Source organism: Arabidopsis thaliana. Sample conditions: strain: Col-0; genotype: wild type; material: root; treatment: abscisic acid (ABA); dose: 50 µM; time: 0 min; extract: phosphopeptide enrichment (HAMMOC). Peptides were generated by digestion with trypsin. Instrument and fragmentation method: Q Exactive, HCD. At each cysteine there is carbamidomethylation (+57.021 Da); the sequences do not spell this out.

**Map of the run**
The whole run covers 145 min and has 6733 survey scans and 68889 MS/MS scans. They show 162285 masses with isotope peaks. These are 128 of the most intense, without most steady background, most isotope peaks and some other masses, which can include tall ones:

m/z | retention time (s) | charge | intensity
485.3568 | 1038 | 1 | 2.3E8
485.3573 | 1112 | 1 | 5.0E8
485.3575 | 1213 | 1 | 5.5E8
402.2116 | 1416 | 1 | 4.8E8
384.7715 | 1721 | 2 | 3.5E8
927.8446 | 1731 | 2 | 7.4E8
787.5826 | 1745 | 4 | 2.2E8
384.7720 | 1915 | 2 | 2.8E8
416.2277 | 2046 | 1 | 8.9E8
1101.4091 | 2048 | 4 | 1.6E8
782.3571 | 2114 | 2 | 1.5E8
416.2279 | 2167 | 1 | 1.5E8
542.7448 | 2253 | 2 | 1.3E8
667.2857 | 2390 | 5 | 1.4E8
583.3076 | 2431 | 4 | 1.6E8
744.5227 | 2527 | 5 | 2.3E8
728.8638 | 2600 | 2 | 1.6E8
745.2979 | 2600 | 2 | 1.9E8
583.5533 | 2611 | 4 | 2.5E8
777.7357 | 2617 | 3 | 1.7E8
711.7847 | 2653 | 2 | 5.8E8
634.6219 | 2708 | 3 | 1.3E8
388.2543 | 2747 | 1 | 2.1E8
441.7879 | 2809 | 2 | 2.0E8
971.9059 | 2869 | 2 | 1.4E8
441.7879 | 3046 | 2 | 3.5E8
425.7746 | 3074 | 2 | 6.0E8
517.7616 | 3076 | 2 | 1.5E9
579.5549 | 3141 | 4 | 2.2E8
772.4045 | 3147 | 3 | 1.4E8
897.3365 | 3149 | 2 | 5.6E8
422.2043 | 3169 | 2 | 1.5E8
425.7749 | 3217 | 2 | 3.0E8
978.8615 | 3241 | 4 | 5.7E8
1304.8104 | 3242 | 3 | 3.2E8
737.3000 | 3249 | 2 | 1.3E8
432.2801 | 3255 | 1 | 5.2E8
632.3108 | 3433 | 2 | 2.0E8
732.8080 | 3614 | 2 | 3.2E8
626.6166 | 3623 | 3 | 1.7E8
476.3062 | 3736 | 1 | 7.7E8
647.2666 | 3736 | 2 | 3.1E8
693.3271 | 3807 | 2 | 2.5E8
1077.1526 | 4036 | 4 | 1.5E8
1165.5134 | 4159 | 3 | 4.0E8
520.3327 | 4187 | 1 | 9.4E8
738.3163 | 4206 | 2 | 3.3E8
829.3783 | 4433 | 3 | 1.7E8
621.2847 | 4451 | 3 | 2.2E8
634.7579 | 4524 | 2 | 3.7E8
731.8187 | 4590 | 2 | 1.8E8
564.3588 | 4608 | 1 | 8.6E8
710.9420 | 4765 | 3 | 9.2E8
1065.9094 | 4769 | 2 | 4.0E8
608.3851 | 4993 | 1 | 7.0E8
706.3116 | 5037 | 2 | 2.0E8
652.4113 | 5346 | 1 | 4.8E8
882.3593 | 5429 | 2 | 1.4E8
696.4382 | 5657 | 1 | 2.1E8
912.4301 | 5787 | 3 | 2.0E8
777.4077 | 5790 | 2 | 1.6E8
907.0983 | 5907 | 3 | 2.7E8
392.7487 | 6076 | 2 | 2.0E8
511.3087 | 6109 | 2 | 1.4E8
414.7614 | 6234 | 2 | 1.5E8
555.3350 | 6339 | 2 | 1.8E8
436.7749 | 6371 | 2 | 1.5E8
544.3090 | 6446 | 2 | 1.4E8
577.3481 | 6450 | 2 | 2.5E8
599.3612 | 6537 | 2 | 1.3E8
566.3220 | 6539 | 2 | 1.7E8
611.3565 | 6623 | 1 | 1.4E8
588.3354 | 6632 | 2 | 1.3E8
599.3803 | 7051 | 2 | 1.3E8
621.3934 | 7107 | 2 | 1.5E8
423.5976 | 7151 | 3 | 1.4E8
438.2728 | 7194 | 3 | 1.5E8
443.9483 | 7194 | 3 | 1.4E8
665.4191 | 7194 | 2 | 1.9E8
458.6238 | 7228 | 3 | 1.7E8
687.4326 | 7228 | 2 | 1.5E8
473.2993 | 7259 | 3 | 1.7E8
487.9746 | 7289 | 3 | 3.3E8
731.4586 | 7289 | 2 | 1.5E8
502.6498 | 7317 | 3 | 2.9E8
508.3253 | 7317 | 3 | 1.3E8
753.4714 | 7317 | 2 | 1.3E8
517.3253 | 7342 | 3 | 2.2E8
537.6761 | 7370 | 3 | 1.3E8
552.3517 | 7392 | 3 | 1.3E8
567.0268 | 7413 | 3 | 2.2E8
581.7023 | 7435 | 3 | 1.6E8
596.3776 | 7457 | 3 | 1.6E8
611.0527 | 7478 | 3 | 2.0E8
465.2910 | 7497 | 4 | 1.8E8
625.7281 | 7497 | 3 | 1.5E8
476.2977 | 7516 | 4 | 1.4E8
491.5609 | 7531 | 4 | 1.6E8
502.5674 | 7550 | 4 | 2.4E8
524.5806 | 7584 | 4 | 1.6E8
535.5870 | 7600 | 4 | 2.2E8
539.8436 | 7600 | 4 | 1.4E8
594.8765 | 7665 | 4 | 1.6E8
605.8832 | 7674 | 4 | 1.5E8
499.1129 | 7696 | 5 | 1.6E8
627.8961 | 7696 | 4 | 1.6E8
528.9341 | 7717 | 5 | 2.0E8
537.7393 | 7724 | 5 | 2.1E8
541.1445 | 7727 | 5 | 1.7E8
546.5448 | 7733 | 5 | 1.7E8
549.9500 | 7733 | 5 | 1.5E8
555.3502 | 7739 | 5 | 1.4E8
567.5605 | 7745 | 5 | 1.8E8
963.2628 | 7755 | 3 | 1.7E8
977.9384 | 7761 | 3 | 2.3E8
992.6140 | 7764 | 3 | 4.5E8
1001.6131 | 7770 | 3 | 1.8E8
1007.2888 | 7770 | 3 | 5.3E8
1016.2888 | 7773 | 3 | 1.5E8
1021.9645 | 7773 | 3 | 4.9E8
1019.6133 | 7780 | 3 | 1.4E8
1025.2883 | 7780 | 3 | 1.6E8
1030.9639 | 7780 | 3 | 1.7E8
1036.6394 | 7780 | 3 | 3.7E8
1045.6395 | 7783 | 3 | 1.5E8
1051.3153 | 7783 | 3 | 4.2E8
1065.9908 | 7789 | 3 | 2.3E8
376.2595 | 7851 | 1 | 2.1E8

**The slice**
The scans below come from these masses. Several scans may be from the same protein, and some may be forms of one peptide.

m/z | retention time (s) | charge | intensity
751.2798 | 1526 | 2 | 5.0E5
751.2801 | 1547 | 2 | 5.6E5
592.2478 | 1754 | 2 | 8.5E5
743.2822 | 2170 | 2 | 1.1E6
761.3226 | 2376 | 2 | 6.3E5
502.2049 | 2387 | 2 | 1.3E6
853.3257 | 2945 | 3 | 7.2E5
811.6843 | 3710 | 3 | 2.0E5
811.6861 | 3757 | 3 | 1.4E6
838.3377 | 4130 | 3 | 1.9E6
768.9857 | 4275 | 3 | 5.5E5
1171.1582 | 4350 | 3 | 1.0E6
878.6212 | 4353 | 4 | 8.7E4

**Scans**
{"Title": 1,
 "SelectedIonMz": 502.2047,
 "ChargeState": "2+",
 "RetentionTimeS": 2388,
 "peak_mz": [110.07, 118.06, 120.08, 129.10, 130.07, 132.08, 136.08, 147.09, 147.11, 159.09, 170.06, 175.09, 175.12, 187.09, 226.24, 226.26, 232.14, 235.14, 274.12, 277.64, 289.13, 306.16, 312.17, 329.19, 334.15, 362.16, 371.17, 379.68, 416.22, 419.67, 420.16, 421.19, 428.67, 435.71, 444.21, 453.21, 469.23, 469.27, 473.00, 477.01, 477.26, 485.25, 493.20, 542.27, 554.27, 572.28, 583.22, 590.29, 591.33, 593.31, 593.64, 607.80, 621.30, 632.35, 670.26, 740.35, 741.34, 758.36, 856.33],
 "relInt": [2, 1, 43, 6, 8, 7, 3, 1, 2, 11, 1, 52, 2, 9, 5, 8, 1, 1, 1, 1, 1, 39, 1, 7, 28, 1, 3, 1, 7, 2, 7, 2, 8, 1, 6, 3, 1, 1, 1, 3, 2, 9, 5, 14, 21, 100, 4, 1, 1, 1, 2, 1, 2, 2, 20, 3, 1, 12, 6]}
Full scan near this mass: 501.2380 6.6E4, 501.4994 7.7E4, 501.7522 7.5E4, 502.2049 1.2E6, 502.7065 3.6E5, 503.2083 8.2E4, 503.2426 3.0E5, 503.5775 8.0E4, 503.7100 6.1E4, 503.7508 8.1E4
Labelled peaks: 175.12 is y1+, 232.14 is y2+, 329.19 is y3+, 416.22 is y4+, 583.22 is y5+, 670.26 is y6+, 856.33 is y7+, 428.67 is y7++, 334.15 is b2+, 421.19 is b3+, 312.17 is y3-NH3+, 485.25 is y5-H3PO4+, 572.28 is y6-H3PO4+, 758.36 is y7-H3PO4+, 379.68 is y7-H3PO4++, 419.67 is y7-H2O++, 420.16 is y7-NH3++, 306.16 is a2+, 453.21 is prec-H3PO4++, 493.20 is prec-H2O++, 274.12 is int WS, 120.08 is F immonium, 159.09 is W immonium
Suggested sequence: FWSS[Phospho]SPGR
Posterior probability: 0.95
Runners-up: n/a

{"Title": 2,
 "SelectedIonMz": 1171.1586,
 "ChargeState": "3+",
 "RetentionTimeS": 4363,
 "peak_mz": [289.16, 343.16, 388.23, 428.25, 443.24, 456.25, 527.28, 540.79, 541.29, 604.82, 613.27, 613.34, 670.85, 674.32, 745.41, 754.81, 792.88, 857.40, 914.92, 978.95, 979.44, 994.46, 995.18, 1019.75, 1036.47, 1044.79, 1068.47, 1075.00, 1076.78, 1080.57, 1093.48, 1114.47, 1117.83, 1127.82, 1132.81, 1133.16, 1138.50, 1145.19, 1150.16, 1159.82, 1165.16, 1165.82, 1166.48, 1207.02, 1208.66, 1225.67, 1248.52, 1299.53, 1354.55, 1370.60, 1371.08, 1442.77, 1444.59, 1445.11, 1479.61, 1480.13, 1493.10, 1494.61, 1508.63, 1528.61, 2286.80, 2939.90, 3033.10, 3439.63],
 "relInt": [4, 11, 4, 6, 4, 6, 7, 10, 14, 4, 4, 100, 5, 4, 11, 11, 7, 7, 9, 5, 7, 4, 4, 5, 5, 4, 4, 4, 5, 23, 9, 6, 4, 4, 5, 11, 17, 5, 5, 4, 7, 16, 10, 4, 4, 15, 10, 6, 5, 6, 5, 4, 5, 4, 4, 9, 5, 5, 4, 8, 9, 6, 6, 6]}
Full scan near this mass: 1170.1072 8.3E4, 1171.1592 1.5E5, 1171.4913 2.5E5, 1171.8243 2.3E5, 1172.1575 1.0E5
Labelled peaks: 289.16 is y2+, 388.23 is y3+, 1225.67 is y11+, 613.34 is y11++, 670.85 is y12++, 792.88 is y14++, 857.40 is y15++, 914.92 is y16++, 978.95 is y17++, 1036.47 is y18++, 1093.48 is y19++, 1493.10 is y25++, 1528.61 is y26++, 343.16 is b4+, 456.25 is b5+, 527.28 is b6+, 674.32 is b7+, 2286.80 is b20+, 604.82 is y11-NH3++, 1370.60 is y24-H3PO4++, 1479.61 is y26-H3PO4++, 428.25 is a5+, 1138.50 is prec-H3PO4+++, 1165.16 is prec-H2O+++, 979.44 is y17++ isotope
Suggested sequence: GDLGIAM[Oxidation]NQS[Phospho]QDNDQDEEDDPREGAVEVVNR
Posterior probability: 0.90
Runners-up: n/a

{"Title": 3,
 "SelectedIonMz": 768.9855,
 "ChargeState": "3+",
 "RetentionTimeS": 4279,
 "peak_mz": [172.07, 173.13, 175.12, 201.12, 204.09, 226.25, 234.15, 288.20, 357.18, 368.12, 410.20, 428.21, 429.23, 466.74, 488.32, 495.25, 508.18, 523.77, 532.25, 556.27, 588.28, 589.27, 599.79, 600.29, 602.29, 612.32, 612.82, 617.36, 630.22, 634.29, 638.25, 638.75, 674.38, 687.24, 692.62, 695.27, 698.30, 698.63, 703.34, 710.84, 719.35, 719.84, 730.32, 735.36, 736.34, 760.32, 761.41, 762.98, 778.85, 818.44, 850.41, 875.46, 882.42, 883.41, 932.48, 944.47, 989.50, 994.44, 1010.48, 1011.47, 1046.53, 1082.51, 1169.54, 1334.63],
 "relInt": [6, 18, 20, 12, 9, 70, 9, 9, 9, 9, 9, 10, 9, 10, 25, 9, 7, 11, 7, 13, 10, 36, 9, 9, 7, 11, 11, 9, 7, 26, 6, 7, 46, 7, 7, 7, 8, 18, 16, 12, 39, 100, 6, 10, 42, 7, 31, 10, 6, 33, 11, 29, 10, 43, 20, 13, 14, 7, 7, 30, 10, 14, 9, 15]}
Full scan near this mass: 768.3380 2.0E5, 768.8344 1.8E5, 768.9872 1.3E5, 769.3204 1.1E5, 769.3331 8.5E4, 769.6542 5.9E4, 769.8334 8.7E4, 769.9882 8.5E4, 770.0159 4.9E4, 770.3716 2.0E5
Labelled peaks: 175.12 is y1+, 288.20 is y2+, 488.32 is y4+, 617.36 is y5+, 674.38 is y6+, 761.41 is y7+, 818.44 is y8+, 875.46 is y9+, 932.48 is y10+, 466.74 is y10++, 989.50 is y11+, 495.25 is y11++, 1046.53 is y12+, 523.77 is y12++, 201.12 is b2+, 429.23 is y9-H2O++, 600.29 is y15-H2O++, 760.32 is b9-H3PO4+, 173.13 is a2+, 762.98 is prec-H2O+++, 172.07 is int GGG
Suggested sequence: ISGDGGFGS[Phospho]DDGGGGGGGGSGESILR
Posterior probability: 0.95
Runners-up: n/a

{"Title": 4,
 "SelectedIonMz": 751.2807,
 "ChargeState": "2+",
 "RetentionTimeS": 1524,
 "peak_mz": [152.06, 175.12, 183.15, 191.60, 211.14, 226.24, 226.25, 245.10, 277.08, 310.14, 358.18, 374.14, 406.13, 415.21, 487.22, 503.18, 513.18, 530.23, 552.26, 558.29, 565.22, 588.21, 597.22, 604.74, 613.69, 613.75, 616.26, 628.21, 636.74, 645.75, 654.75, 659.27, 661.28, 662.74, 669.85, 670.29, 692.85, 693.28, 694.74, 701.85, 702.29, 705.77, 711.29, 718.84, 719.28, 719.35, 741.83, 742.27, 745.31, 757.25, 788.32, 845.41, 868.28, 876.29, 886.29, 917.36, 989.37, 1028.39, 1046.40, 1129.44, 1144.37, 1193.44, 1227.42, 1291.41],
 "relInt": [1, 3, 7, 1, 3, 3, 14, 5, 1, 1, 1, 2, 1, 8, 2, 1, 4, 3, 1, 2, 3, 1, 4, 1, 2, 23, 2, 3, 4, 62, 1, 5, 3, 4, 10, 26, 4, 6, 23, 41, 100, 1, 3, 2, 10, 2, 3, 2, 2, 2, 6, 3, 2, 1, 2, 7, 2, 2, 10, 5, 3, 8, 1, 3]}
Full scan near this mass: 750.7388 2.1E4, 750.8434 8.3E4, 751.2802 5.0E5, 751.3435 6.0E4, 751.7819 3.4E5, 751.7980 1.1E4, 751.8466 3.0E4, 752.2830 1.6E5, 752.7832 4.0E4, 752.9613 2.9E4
Labelled peaks: 175.12 is y1+, 513.18 is y5+, 628.21 is y6+, 757.25 is y7+, 886.29 is y8+, 1144.37 is y10+, 1291.41 is y11+, 694.74 is y12++, 211.14 is b2+, 358.18 is b3+, 487.22 is b4+, 616.26 is b5+, 745.31 is b6+, 989.37 is b8+, 1046.40 is b9+, 415.21 is y5-H3PO4+, 530.23 is y6-H3PO4+, 659.27 is y7-H3PO4+, 788.32 is y8-H3PO4+, 868.28 is y8-H2O+, 917.36 is y9-H3PO4+, 1193.44 is y11-H3PO4+, 1227.42 is y11-CH4SO+, 597.22 is y11-H3PO4++, 645.75 is y12-H3PO4++, 662.74 is y12-CH4SO++, 552.26 is b5-CH4SO+, 1028.39 is b9-H2O+, 183.15 is a2+, 702.29 is prec-H3PO4++, 719.28 is prec-CH4SO++, 742.27 is prec-H2O++, 245.10 is int PM[Oxidation], 277.08 is int M[Oxidation]E, 374.14 is int PM[Oxidation]E, 406.13 is int M[Oxidation]EE, 503.18 is int PM[Oxidation]EE
Suggested sequence: LPM[Oxidation]EEEEDGGGS[Phospho]R
Posterior probability: 0.99
Runners-up: n/a

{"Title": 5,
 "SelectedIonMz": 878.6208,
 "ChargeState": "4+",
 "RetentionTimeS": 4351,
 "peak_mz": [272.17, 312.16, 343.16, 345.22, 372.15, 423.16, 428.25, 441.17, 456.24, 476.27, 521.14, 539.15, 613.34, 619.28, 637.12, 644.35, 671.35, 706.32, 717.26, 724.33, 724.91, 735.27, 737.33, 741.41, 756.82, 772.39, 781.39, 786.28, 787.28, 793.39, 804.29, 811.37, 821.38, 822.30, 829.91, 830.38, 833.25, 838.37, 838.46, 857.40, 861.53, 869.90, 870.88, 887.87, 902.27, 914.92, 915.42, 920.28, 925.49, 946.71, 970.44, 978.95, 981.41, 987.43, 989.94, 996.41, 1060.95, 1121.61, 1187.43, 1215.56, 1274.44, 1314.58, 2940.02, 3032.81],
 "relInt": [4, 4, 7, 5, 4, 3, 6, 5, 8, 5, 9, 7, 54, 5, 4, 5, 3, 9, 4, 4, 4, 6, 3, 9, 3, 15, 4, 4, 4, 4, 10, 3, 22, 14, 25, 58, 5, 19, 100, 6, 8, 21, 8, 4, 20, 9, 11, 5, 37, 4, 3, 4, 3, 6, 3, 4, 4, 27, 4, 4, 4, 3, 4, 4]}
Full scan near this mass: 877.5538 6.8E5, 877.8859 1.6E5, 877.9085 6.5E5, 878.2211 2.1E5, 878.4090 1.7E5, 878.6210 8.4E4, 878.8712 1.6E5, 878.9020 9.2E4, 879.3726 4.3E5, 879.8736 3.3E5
Same neutral mass as scan 2, at another charge and at about the same time. The peaks in common include that scan's b4+, b5+, y11++, y15++, y16++ and y17++.
Labelled peaks: 613.34 is y11++, 857.40 is y15++, 914.92 is y16++, 978.95 is y17++, 946.71 is y24+++, 343.16 is b4+, 456.24 is b5+, 970.44 is y17-NH3++, 428.25 is a5+, 915.42 is y16++ isotope
Suggested sequence: GDLGIAM[Oxidation]NQS[Phospho]QDNDQDEEDDPREGAVEVVNR
Posterior probability: 0.60
Runners-up: something else, 0.40

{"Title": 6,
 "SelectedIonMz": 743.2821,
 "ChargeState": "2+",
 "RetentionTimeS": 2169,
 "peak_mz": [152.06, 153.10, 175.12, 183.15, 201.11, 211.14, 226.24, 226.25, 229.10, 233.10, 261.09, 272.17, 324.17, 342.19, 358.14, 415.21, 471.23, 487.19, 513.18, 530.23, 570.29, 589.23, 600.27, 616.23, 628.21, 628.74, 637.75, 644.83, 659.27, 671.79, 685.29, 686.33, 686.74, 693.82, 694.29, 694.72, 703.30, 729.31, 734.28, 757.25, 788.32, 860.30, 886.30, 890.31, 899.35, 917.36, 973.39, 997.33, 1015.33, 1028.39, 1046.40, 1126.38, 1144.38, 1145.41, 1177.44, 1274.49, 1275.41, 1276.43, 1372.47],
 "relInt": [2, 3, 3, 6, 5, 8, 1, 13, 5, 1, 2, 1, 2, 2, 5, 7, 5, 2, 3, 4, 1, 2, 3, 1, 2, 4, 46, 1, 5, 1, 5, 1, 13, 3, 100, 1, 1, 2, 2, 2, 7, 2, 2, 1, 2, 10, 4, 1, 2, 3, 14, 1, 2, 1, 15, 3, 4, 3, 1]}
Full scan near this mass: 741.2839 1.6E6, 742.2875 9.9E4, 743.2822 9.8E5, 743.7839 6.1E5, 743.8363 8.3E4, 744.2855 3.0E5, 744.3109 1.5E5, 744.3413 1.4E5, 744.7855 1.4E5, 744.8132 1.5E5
Compared with scan 4, the neutral mass is about 16.00 Da lighter. Recurring here: that scan's b2+, y1+, y5+, y6+, y7+, y8+ and y10+. Moved by the same mass: that scan's b3+ to 342.19, b4+ to 471.23, b5+ to 600.27, b6+ to 729.31, b8+ to 973.39.
Labelled peaks: 175.12 is y1+, 513.18 is y5+, 628.21 is y6+, 757.25 is y7+, 886.30 is y8+, 1015.33 is y9+, 1144.38 is y10+, 1275.41 is y11+, 1372.47 is y12+, 686.74 is y12++, 211.14 is b2+, 342.19 is b3+, 471.23 is b4+, 600.27 is b5+, 729.31 is b6+, 973.39 is b8+, 415.21 is y5-H3PO4+, 530.23 is y6-H3PO4+, 659.27 is y7-H3PO4+, 788.32 is y8-H3PO4+, 917.36 is y9-H3PO4+, 997.33 is y9-H2O+, 1046.40 is y10-H3PO4+, 1126.38 is y10-H2O+, 1177.44 is y11-H3PO4+, 589.23 is y11-H3PO4++, 1274.49 is y12-H3PO4+, 637.75 is y12-H3PO4++, 324.17 is b3-H2O+, 183.15 is a2+, 694.29 is prec-H3PO4++, 734.28 is prec-H2O++, 201.11 is int PM-CO, 229.10 is int PM, 233.10 is int ME-CO, 261.09 is int ME, 358.14 is int PME, 487.19 is int PMEE, 616.23 is int PMEEE
Suggested sequence: LPMEEEEDGGGS[Phospho]R
Posterior probability: 0.99
Runners-up: n/a

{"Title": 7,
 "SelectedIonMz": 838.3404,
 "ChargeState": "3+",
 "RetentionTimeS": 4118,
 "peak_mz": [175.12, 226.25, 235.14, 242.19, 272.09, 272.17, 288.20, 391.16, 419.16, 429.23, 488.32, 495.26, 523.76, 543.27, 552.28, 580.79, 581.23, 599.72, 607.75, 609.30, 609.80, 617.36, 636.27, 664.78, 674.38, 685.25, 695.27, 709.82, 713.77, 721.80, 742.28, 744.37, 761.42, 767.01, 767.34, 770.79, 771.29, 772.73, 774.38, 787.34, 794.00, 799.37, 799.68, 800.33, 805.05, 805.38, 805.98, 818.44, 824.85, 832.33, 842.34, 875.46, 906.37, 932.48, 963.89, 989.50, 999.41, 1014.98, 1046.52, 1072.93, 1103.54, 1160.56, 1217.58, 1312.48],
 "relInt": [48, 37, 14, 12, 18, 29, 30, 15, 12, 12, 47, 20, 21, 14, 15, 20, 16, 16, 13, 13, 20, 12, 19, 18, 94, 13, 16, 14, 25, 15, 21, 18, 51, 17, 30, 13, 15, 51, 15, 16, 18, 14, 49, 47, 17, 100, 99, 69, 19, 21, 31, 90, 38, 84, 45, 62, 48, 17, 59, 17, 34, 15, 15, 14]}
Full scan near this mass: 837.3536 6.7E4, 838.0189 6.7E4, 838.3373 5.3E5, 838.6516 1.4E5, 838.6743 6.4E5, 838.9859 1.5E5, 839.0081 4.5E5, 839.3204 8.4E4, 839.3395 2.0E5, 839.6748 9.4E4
Against scan 3, this peptide measures about 208.06 Da heavier. Recurring here: that scan's y7+, y8+, y9+, y10+, y11+, y11++, y12+ and y12++.
Labelled peaks: 175.12 is y1+, 288.20 is y2+, 488.32 is y4+, 617.36 is y5+, 674.38 is y6+, 761.42 is y7+, 818.44 is y8+, 875.46 is y9+, 932.48 is y10+, 989.50 is y11+, 495.26 is y11++, 1046.52 is y12+, 523.76 is y12++, 1103.54 is y13+, 552.28 is y13++, 1160.56 is y14+, 580.79 is y14++, 1217.58 is y15+, 609.30 is y15++, 242.19 is b2+, 581.23 is b5+, 695.27 is b7+, 842.34 is b8+, 429.23 is y9-H2O++, 543.27 is y13-H2O++, 787.34 is y19-H3PO4++, 744.37 is b8-H3PO4+, 599.72 is b12-H3PO4++, 1312.48 is b14-H3PO4+, 685.25 is b15-H3PO4++, 713.77 is b16-H3PO4++, 742.28 is b17-H3PO4++, 770.79 is b18-H3PO4++, 832.33 is prec-H2O+++, 609.80 is y15++ isotope, 771.29 is b18-H3PO4++ isotope
Suggested sequence: KIS[Phospho]GDGGFGS[Phospho]DDGGGGGGGGSGESILR
Posterior probability: 0.99
Runners-up: n/a

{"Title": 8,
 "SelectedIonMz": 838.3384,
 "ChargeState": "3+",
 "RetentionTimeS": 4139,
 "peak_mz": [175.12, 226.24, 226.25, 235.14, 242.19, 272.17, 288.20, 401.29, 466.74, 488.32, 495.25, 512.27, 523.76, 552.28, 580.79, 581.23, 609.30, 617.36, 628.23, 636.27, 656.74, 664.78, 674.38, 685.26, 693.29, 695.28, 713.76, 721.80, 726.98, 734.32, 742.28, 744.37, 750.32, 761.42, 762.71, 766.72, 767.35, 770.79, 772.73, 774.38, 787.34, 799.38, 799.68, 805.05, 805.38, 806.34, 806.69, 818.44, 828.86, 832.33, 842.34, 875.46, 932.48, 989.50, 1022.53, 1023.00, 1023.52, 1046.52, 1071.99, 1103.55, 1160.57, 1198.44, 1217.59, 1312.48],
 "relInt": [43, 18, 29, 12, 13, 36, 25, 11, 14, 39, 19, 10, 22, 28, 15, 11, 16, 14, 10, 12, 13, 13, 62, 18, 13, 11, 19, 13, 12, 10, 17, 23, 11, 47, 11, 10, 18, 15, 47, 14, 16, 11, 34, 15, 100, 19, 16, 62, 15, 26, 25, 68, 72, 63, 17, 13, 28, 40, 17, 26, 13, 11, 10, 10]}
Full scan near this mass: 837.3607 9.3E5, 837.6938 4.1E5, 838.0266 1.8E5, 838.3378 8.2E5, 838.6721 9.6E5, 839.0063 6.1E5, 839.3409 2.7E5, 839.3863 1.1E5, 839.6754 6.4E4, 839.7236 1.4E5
The same precursor as scan 7 and at about the same time. Recurring here: that scan's y12+, y12++, y13+, y13++, y14+, y14++, y15+ and y15++.
Labelled peaks: 175.12 is y1+, 288.20 is y2+, 401.29 is y3+, 488.32 is y4+, 617.36 is y5+, 674.38 is y6+, 761.42 is y7+, 818.44 is y8+, 875.46 is y9+, 932.48 is y10+, 466.74 is y10++, 989.50 is y11+, 495.25 is y11++, 1046.52 is y12+, 523.76 is y12++, 1103.55 is y13+, 552.28 is y13++, 1160.57 is y14+, 580.79 is y14++, 1217.59 is y15+, 609.30 is y15++, 242.19 is b2+, 581.23 is b5+, 695.28 is b7+, 842.34 is b8+, 787.34 is y19-H3PO4++, 744.37 is b8-H3PO4+, 1198.44 is b12-H3PO4+, 628.23 is b13-H3PO4++, 1312.48 is b14-H3PO4+, 656.74 is b14-H3PO4++, 685.26 is b15-H3PO4++, 713.76 is b16-H3PO4++, 742.28 is b17-H3PO4++, 770.79 is b18-H3PO4++, 832.33 is prec-H2O+++
Suggested sequence: KIS[Phospho]GDGGFGS[Phospho]DDGGGGGGGGSGESILR
Posterior probability: 0.99
Runners-up: n/a

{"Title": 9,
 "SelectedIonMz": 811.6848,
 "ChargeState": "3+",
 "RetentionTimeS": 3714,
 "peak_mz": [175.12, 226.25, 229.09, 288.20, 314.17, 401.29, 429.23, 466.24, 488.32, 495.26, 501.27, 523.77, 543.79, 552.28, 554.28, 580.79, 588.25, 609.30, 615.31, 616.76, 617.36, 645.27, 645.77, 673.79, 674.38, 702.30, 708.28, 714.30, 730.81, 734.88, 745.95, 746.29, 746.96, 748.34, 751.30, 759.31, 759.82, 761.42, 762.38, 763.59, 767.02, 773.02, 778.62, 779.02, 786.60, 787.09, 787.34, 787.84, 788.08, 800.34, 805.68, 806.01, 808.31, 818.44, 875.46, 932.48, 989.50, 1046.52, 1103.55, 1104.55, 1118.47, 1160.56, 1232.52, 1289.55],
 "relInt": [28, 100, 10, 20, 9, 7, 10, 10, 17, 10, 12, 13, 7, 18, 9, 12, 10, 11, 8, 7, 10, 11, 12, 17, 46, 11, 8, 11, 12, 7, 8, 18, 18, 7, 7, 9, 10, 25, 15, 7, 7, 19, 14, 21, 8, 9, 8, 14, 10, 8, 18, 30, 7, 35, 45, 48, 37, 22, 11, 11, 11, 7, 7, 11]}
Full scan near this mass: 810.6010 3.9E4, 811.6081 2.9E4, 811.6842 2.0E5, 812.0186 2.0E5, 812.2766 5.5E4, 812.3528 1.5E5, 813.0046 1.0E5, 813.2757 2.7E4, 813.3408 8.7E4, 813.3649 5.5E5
Against scan 8, the neutral mass is about 79.96 Da lighter. The peaks in common include scan 8's y11++, y12+, y12++, y13+, y13++, y14+, y14++ and y15++. Moved by the same mass: that scan's b5+ to 501.27, b7+ to 615.31, b8+ to 762.38.
Labelled peaks: 175.12 is y1+, 288.20 is y2+, 401.29 is y3+, 488.32 is y4+, 617.36 is y5+, 674.38 is y6+, 761.42 is y7+, 818.44 is y8+, 875.46 is y9+, 932.48 is y10+, 989.50 is y11+, 495.26 is y11++, 1046.52 is y12+, 523.77 is y12++, 1103.55 is y13+, 552.28 is y13++, 1160.56 is y14+, 580.79 is y14++, 609.30 is y15++, 501.27 is b5+, 615.31 is b7+, 762.38 is b8+, 808.31 is b19++, 429.23 is y9-H2O++, 1118.47 is b12-H3PO4+, 588.25 is b13-H3PO4++, 1232.52 is b14-H3PO4+, 616.76 is b14-H3PO4++, 1289.55 is b15-H3PO4+, 645.27 is b15-H3PO4++, 673.79 is b16-H3PO4++, 702.30 is b17-H3PO4++, 730.81 is b18-H3PO4++, 759.31 is b19-H3PO4++, 779.02 is prec-H3PO4+++, 805.68 is prec-H2O+++, 806.01 is prec-NH3+++, 229.09 is int GGGG, 645.77 is b15-H3PO4++ isotope, 759.82 is b19-H3PO4++ isotope, 1104.55 is y13+ isotope
Suggested sequence: KISGDGGFGS[Phospho]DDGGGGGGGGSGESILR
Posterior probability: 0.99
Runners-up: n/a

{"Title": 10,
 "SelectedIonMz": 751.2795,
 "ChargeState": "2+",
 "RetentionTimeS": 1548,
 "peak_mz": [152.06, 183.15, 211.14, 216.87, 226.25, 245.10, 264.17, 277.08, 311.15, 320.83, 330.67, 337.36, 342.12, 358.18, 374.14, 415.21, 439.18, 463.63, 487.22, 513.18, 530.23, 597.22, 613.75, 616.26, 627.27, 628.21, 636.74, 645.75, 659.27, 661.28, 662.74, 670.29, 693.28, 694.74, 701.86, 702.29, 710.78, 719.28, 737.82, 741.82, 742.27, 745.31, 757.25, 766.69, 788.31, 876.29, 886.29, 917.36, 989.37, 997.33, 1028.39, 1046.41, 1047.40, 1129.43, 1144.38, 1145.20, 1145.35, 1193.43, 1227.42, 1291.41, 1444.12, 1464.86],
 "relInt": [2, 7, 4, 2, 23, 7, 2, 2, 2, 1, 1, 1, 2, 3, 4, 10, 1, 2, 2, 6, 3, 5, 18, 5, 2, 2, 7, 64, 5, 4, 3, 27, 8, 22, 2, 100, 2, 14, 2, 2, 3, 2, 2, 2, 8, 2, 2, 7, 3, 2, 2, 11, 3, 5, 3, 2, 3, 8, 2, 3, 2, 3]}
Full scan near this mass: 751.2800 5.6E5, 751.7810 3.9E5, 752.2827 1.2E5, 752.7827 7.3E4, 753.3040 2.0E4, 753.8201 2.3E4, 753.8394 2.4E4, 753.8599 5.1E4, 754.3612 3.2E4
The same precursor as scan 4 and at about the same time. Recurring here: scan 4's b9+, y5+, y6+, y7+, y8+, y10+, y11+ and y12++.
Labelled peaks: 342.12 is y2+, 513.18 is y5+, 628.21 is y6+, 757.25 is y7+, 886.29 is y8+, 1144.38 is y10+, 1291.41 is y11+, 694.74 is y12++, 211.14 is b2+, 358.18 is b3+, 487.22 is b4+, 616.26 is b5+, 745.31 is b6+, 989.37 is b8+, 1046.41 is b9+, 415.21 is y5-H3PO4+, 530.23 is y6-H3PO4+, 659.27 is y7-H3PO4+, 788.31 is y8-H3PO4+, 917.36 is y9-H3PO4+, 997.33 is y9-H2O+, 1193.43 is y11-H3PO4+, 1227.42 is y11-CH4SO+, 597.22 is y11-H3PO4++, 645.75 is y12-H3PO4++, 662.74 is y12-CH4SO++, 1028.39 is b9-H2O+, 183.15 is a2+, 702.29 is prec-H3PO4++, 719.28 is prec-CH4SO++, 742.27 is prec-H2O++, 245.10 is int PM[Oxidation], 277.08 is int M[Oxidation]E, 374.14 is int PM[Oxidation]E
Suggested sequence: LPM[Oxidation]EEEEDGGGS[Phospho]R
Posterior probability: 0.99
Runners-up: n/a

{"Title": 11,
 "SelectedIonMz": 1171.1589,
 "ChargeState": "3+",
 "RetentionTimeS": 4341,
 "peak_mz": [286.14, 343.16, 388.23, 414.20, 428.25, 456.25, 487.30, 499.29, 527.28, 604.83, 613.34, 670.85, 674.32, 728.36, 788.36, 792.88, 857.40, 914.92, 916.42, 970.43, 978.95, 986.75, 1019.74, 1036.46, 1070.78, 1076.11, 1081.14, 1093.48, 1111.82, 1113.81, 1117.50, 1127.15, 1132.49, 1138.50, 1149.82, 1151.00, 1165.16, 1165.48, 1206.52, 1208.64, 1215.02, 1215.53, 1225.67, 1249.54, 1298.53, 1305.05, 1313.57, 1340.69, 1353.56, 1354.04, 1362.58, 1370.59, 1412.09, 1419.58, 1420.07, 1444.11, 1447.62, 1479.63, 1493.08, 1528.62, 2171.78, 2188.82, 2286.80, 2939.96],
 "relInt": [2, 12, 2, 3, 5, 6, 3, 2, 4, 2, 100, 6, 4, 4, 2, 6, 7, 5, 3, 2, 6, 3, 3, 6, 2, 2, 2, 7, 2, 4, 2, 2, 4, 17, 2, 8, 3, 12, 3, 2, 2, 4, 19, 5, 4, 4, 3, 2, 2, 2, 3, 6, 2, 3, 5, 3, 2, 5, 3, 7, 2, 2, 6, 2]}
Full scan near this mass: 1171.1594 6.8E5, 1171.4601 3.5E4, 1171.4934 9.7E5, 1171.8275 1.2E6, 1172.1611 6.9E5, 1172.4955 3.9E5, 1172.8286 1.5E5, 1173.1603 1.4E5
Same precursor as scan 2 and at about the same time. Recurring here: scan 2's y14++, y15++, y16++, y17++, y18++, y19++, y25++ and y26++.
Labelled peaks: 388.23 is y3+, 487.30 is y4+, 1225.67 is y11+, 613.34 is y11++, 1340.69 is y12+, 670.85 is y12++, 728.36 is y13++, 792.88 is y14++, 857.40 is y15++, 914.92 is y16++, 978.95 is y17++, 1036.46 is y18++, 1093.48 is y19++, 1151.00 is y20++, 1215.02 is y21++, 1298.53 is y22++, 1419.58 is y24++, 1493.08 is y25++, 1528.62 is y26++, 1076.11 is y28+++, 1113.81 is y29+++, 286.14 is b3+, 343.16 is b4+, 456.25 is b5+, 527.28 is b6+, 674.32 is b7+, 788.36 is b8+, 916.42 is b9+, 2171.78 is b19+, 2286.80 is b20+, 1208.64 is y11-NH3+, 604.83 is y11-NH3++, 970.43 is y17-NH3++, 1206.52 is y21-NH3++, 1249.54 is y22-H3PO4++, 1313.57 is y23-H3PO4++, 1353.56 is y23-H2O++, 1354.04 is y23-NH3++, 1370.59 is y24-H3PO4++, 1444.11 is y25-H3PO4++, 1479.63 is y26-H3PO4++, 2188.82 is b20-H3PO4+, 428.25 is a5+, 499.29 is a6+, 1138.50 is prec-H3PO4+++, 1149.82 is prec-CH4SO+++, 1165.16 is prec-H2O+++, 1165.48 is prec-NH3+++, 1215.53 is y21++ isotope, 1420.07 is y24++ isotope
Suggested sequence: GDLGIAM[Oxidation]NQS[Phospho]QDNDQDEEDDPREGAVEVVNR
Posterior probability: 0.99
Runners-up: n/a

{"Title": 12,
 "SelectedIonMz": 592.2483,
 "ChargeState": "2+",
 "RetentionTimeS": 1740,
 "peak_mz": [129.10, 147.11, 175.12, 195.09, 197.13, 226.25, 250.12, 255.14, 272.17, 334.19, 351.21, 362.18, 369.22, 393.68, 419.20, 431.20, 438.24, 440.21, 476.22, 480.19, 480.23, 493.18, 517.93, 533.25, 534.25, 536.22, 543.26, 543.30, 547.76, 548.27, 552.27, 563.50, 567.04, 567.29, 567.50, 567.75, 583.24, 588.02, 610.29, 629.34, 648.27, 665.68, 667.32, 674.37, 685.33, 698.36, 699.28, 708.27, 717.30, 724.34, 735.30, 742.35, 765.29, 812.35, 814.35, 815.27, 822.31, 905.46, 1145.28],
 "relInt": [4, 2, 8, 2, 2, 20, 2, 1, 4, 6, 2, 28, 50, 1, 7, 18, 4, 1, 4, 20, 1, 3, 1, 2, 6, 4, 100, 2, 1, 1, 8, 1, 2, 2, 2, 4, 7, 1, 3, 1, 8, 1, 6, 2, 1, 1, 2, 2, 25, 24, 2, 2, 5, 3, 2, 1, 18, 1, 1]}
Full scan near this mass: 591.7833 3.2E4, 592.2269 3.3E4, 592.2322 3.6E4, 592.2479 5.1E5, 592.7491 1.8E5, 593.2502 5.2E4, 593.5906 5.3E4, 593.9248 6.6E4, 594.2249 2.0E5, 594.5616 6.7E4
Labelled peaks: 175.12 is y1+, 272.17 is y2+, 369.22 is y3+, 536.22 is y4+, 708.27 is y6+, 765.29 is y7+, 822.31 is y8+, 480.19 is y9++, 362.18 is b3+, 419.20 is b4+, 476.22 is b5+, 533.25 is b6+, 648.27 is b7+, 815.27 is b8+, 255.14 is y2-NH3+, 351.21 is y3-H2O+, 438.24 is y4-H3PO4+, 610.29 is y6-H3PO4+, 667.32 is y7-H3PO4+, 724.34 is y8-H3PO4+, 431.20 is y9-H3PO4++, 717.30 is b8-H3PO4+, 814.35 is b9-H3PO4+, 197.13 is a2+, 334.19 is a3+, 543.26 is prec-H3PO4++, 583.24 is prec-H2O++, 195.09 is int HG
Suggested sequence: [Gln->pyro-Glu]-QIHGGGDS[Phospho]PPR
Posterior probability: 0.99
Runners-up: n/a

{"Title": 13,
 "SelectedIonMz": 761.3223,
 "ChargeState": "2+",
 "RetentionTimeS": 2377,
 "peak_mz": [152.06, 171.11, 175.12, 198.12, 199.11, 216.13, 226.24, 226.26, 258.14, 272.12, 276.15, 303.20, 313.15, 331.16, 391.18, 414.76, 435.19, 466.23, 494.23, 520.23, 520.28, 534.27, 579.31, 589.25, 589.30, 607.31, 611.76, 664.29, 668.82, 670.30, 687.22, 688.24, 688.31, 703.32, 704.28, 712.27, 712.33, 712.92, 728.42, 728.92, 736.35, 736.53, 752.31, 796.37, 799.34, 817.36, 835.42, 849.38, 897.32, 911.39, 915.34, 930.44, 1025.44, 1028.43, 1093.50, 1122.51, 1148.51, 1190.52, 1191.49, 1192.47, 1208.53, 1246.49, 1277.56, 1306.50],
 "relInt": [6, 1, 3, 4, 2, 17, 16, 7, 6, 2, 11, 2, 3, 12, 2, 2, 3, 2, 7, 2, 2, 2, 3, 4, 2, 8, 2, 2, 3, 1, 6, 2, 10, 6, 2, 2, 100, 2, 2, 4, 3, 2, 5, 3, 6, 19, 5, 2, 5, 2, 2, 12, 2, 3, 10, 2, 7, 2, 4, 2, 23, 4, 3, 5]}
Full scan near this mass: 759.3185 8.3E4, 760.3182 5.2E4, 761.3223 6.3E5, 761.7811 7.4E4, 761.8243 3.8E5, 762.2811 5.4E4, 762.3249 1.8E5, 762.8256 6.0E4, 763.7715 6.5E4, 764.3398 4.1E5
Labelled peaks: 276.15 is y2+, 391.18 is y3+, 520.23 is y4+, 687.22 is y5+, 915.34 is y7+, 1028.43 is y8+, 1191.49 is y9+, 1306.50 is y10+, 216.13 is b2+, 331.16 is b3+, 494.23 is b4+, 607.31 is b5+, 736.35 is b6+, 835.42 is b7+, 1246.49 is b10+, 258.14 is y2-H2O+, 589.25 is y5-H3PO4+, 688.31 is y6-H3PO4+, 817.36 is y7-H3PO4+, 897.32 is y7-H2O+, 930.44 is y8-H3PO4+, 1093.50 is y9-H3PO4+, 1208.53 is y10-H3PO4+, 668.82 is y11-H3PO4++, 198.12 is b2-H2O+, 199.11 is b2-NH3+, 313.15 is b3-H2O+, 589.30 is b5-H2O+, 1148.51 is b10-H3PO4+, 1277.56 is b11-H3PO4+, 466.23 is a4+, 579.31 is a5+, 712.33 is prec-H3PO4++, 752.31 is prec-H2O++, 520.28 is int KDYI
Suggested sequence: SKDYIEVS[Phospho]EDEK
Posterior probability: 0.99
Runners-up: n/a

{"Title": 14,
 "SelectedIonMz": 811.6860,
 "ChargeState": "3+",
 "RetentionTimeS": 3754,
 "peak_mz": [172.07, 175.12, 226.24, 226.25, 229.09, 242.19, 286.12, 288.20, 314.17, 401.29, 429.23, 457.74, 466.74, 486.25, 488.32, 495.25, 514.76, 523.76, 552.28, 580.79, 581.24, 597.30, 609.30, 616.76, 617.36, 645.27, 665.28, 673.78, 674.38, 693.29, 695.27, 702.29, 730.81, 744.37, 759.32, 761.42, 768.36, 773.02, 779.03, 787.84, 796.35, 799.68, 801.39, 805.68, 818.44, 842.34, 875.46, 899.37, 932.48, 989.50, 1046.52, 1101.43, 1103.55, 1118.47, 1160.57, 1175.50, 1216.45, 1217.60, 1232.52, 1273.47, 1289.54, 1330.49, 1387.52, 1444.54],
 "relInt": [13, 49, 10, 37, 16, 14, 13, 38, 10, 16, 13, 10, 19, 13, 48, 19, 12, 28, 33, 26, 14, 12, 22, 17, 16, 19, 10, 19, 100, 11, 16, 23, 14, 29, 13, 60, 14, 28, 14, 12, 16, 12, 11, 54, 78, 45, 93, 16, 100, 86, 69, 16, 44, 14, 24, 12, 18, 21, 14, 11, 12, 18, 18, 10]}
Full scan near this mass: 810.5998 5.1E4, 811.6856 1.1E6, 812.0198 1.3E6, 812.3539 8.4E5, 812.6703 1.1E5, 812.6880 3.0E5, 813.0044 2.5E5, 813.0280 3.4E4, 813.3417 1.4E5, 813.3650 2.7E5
The same precursor as scan 9. A modification may sit on another residue here, which would move the fragments between the two sites. The peaks in common include that scan's y11++, y12+, y12++, y13+, y13++, y14+, y14++ and y15++.
Labelled peaks: 175.12 is y1+, 288.20 is y2+, 401.29 is y3+, 488.32 is y4+, 617.36 is y5+, 674.38 is y6+, 761.42 is y7+, 818.44 is y8+, 875.46 is y9+, 932.48 is y10+, 466.74 is y10++, 989.50 is y11+, 495.25 is y11++, 1046.52 is y12+, 523.76 is y12++, 1103.55 is y13+, 552.28 is y13++, 1160.57 is y14+, 580.79 is y14++, 609.30 is y15++, 796.35 is y19++, 242.19 is b2+, 695.27 is b7+, 842.34 is b8+, 899.37 is b9+, 1101.43 is b11+, 1216.45 is b12+, 1273.47 is b13+, 1330.49 is b14+, 1387.52 is b15+, 1444.54 is b16+, 429.23 is y9-H2O++, 457.74 is y10-H2O++, 486.25 is y11-H2O++, 514.76 is y12-H2O++, 597.30 is b7-H3PO4+, 744.37 is b8-H3PO4+, 801.39 is b9-H3PO4+, 1118.47 is b12-H3PO4+, 1175.50 is b13-H3PO4+, 1232.52 is b14-H3PO4+, 616.76 is b14-H3PO4++, 1289.54 is b15-H3PO4+, 645.27 is b15-H3PO4++, 673.78 is b16-H3PO4++, 702.29 is b17-H3PO4++, 730.81 is b18-H3PO4++, 759.32 is b19-H3PO4++, 779.03 is prec-H3PO4+++, 805.68 is prec-H2O+++, 172.07 is int GGG, 229.09 is int GGGG
Suggested sequence: KIS[Phospho]GDGGFGSDDGGGGGGGGSGESILR
Posterior probability: 0.99
Runners-up: n/a

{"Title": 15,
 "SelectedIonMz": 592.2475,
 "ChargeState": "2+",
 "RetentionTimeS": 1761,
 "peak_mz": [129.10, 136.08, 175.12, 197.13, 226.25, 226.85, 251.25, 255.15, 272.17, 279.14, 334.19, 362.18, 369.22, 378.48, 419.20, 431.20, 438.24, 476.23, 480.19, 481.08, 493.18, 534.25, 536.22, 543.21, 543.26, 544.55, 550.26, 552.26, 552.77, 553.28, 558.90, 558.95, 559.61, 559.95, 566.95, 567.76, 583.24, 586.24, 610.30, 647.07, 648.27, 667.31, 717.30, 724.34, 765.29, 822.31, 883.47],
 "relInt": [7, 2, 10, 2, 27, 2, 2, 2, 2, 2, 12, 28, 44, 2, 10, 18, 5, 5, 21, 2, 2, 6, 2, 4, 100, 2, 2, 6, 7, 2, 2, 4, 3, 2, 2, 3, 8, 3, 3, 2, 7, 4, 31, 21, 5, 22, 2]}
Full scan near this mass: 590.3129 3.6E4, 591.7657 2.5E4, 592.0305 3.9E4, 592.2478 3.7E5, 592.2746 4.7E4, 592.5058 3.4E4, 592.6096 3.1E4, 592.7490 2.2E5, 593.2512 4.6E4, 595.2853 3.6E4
The same precursor as scan 12 and at about the same time. The peaks in common include scan 12's b7+, y1+, y2+, y3+, y4+, y7+, y8+ and y9++.
Labelled peaks: 175.12 is y1+, 272.17 is y2+, 369.22 is y3+, 536.22 is y4+, 765.29 is y7+, 822.31 is y8+, 480.19 is y9++, 362.18 is b3+, 419.20 is b4+, 476.23 is b5+, 648.27 is b7+, 255.15 is y2-NH3+, 438.24 is y4-H3PO4+, 610.30 is y6-H3PO4+, 667.31 is y7-H3PO4+, 724.34 is y8-H3PO4+, 431.20 is y9-H3PO4++, 717.30 is b8-H3PO4+, 197.13 is a2+, 334.19 is a3+, 543.26 is prec-H3PO4++, 583.24 is prec-H2O++
Suggested sequence: [Gln->pyro-Glu]-QIHGGGDS[Phospho]PPR
Posterior probability: 0.99
Runners-up: n/a

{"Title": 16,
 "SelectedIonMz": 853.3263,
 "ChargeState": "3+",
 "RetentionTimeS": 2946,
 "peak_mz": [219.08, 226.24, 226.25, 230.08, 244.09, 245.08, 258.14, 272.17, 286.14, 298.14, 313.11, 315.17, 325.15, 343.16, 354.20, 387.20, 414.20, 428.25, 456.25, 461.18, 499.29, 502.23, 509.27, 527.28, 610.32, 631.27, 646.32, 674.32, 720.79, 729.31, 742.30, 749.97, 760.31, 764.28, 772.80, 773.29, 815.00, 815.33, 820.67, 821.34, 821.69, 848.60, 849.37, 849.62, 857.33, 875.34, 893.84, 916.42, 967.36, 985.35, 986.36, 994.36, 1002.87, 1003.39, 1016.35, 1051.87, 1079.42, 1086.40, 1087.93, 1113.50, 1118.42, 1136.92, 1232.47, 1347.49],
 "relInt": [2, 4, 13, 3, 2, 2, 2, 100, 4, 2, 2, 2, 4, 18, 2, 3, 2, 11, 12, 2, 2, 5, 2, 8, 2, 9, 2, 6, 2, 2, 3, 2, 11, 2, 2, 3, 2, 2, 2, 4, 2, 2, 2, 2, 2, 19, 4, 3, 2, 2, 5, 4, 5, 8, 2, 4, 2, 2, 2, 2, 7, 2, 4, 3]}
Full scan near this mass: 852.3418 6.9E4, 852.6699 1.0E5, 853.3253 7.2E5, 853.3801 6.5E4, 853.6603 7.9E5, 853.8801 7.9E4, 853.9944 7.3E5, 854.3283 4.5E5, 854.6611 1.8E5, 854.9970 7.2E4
Against scan 2, this peptide measures about 953.50 Da lighter. Recurring here: scan 2's b4+, b5+, b6+ and b7+. Shifted by that mass, divided by the ion's charge: that scan's y11+ to 272.17 (y2+ here), y25++ to 1016.35 (y16++ here), y26++ to 1051.87 (y17++ here).
Labelled peaks: 272.17 is y2+, 387.20 is y3+, 502.23 is y4+, 631.27 is y5+, 760.31 is y6+, 875.34 is y7+, 1003.39 is y8+, 1118.42 is y9+, 1232.47 is y10+, 1347.49 is y11+, 1016.35 is y16++, 1051.87 is y17++, 1136.92 is y19++, 286.14 is b3+, 343.16 is b4+, 456.25 is b5+, 527.28 is b6+, 674.32 is b7+, 916.42 is b9+, 742.30 is y6-H2O+, 857.33 is y7-H2O+, 772.80 is y13-H3PO4++, 893.84 is y15-H3PO4++, 967.36 is y16-H3PO4++, 1002.87 is y17-H3PO4++, 1087.93 is y19-H3PO4++, 325.15 is b4-H2O+, 509.27 is b6-H2O+, 610.32 is b7-CH4SO+, 1113.50 is b11-H3PO4+, 258.14 is a3+, 315.17 is a4+, 428.25 is a5+, 499.29 is a6+, 646.32 is a7+, 820.67 is prec-H3PO4+++, 219.08 is int AM[Oxidation], 230.08 is int DN, 244.09 is int QD, 245.08 is int DE, 461.18 is int AM[Oxidation]NQ
Suggested sequence: GDLGIAM[Oxidation]NQS[Phospho]QDNDQDEEDDPR
Posterior probability: 0.99
Runners-up: n/a

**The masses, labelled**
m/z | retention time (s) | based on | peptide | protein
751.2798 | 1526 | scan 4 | LPM[Oxidation]EEEEDGGGS[Phospho]R | AHL20
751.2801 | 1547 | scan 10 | LPM[Oxidation]EEEEDGGGS[Phospho]R | AHL20
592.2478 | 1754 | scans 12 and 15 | [Gln->pyro-Glu]-QIHGGGDS[Phospho]PPR | AHL20
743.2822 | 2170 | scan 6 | LPMEEEEDGGGS[Phospho]R | AHL20
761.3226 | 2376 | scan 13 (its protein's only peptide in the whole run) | SKDYIEVS[Phospho]EDEK | SFH9 (rests on one peptide)
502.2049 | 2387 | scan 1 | FWSS[Phospho]SPGR | At5g12440
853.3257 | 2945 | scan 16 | GDLGIAM[Oxidation]NQS[Phospho]QDNDQDEEDDPR | AHL20
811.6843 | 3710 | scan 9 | KISGDGGFGS[Phospho]DDGGGGGGGGSGESILR | LHP1
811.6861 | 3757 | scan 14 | KIS[Phospho]GDGGFGSDDGGGGGGGGSGESILR | LHP1
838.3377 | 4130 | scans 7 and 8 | KIS[Phospho]GDGGFGS[Phospho]DDGGGGGGGGSGESILR | LHP1
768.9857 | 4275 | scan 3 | ISGDGGFGS[Phospho]DDGGGGGGGGSGESILR | LHP1
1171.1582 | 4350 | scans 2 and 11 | GDLGIAM[Oxidation]NQS[Phospho]QDNDQDEEDDPREGAVEVVNR | AHL20
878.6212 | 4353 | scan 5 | GDLGIAM[Oxidation]NQS[Phospho]QDNDQDEEDDPREGAVEVVNR (uncertain) | AHL20, if the peptide is right

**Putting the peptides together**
- Scans 2, 4, 6, 10, 11, 12, 15 and 16: 4 peptides of AT-hook motif nuclear-localized protein 20 (AHL20, Q8GWQ2). These scans cover residues 37-67 and 214-237 of its 281 residues. Scan 5 may belong here too.
- Scans 3, 7, 8, 9 and 14: 2 peptides of Chromo domain-containing protein LHP1 (LHP1, Q946J8). These scans cover residues 33-59 of its 445 residues.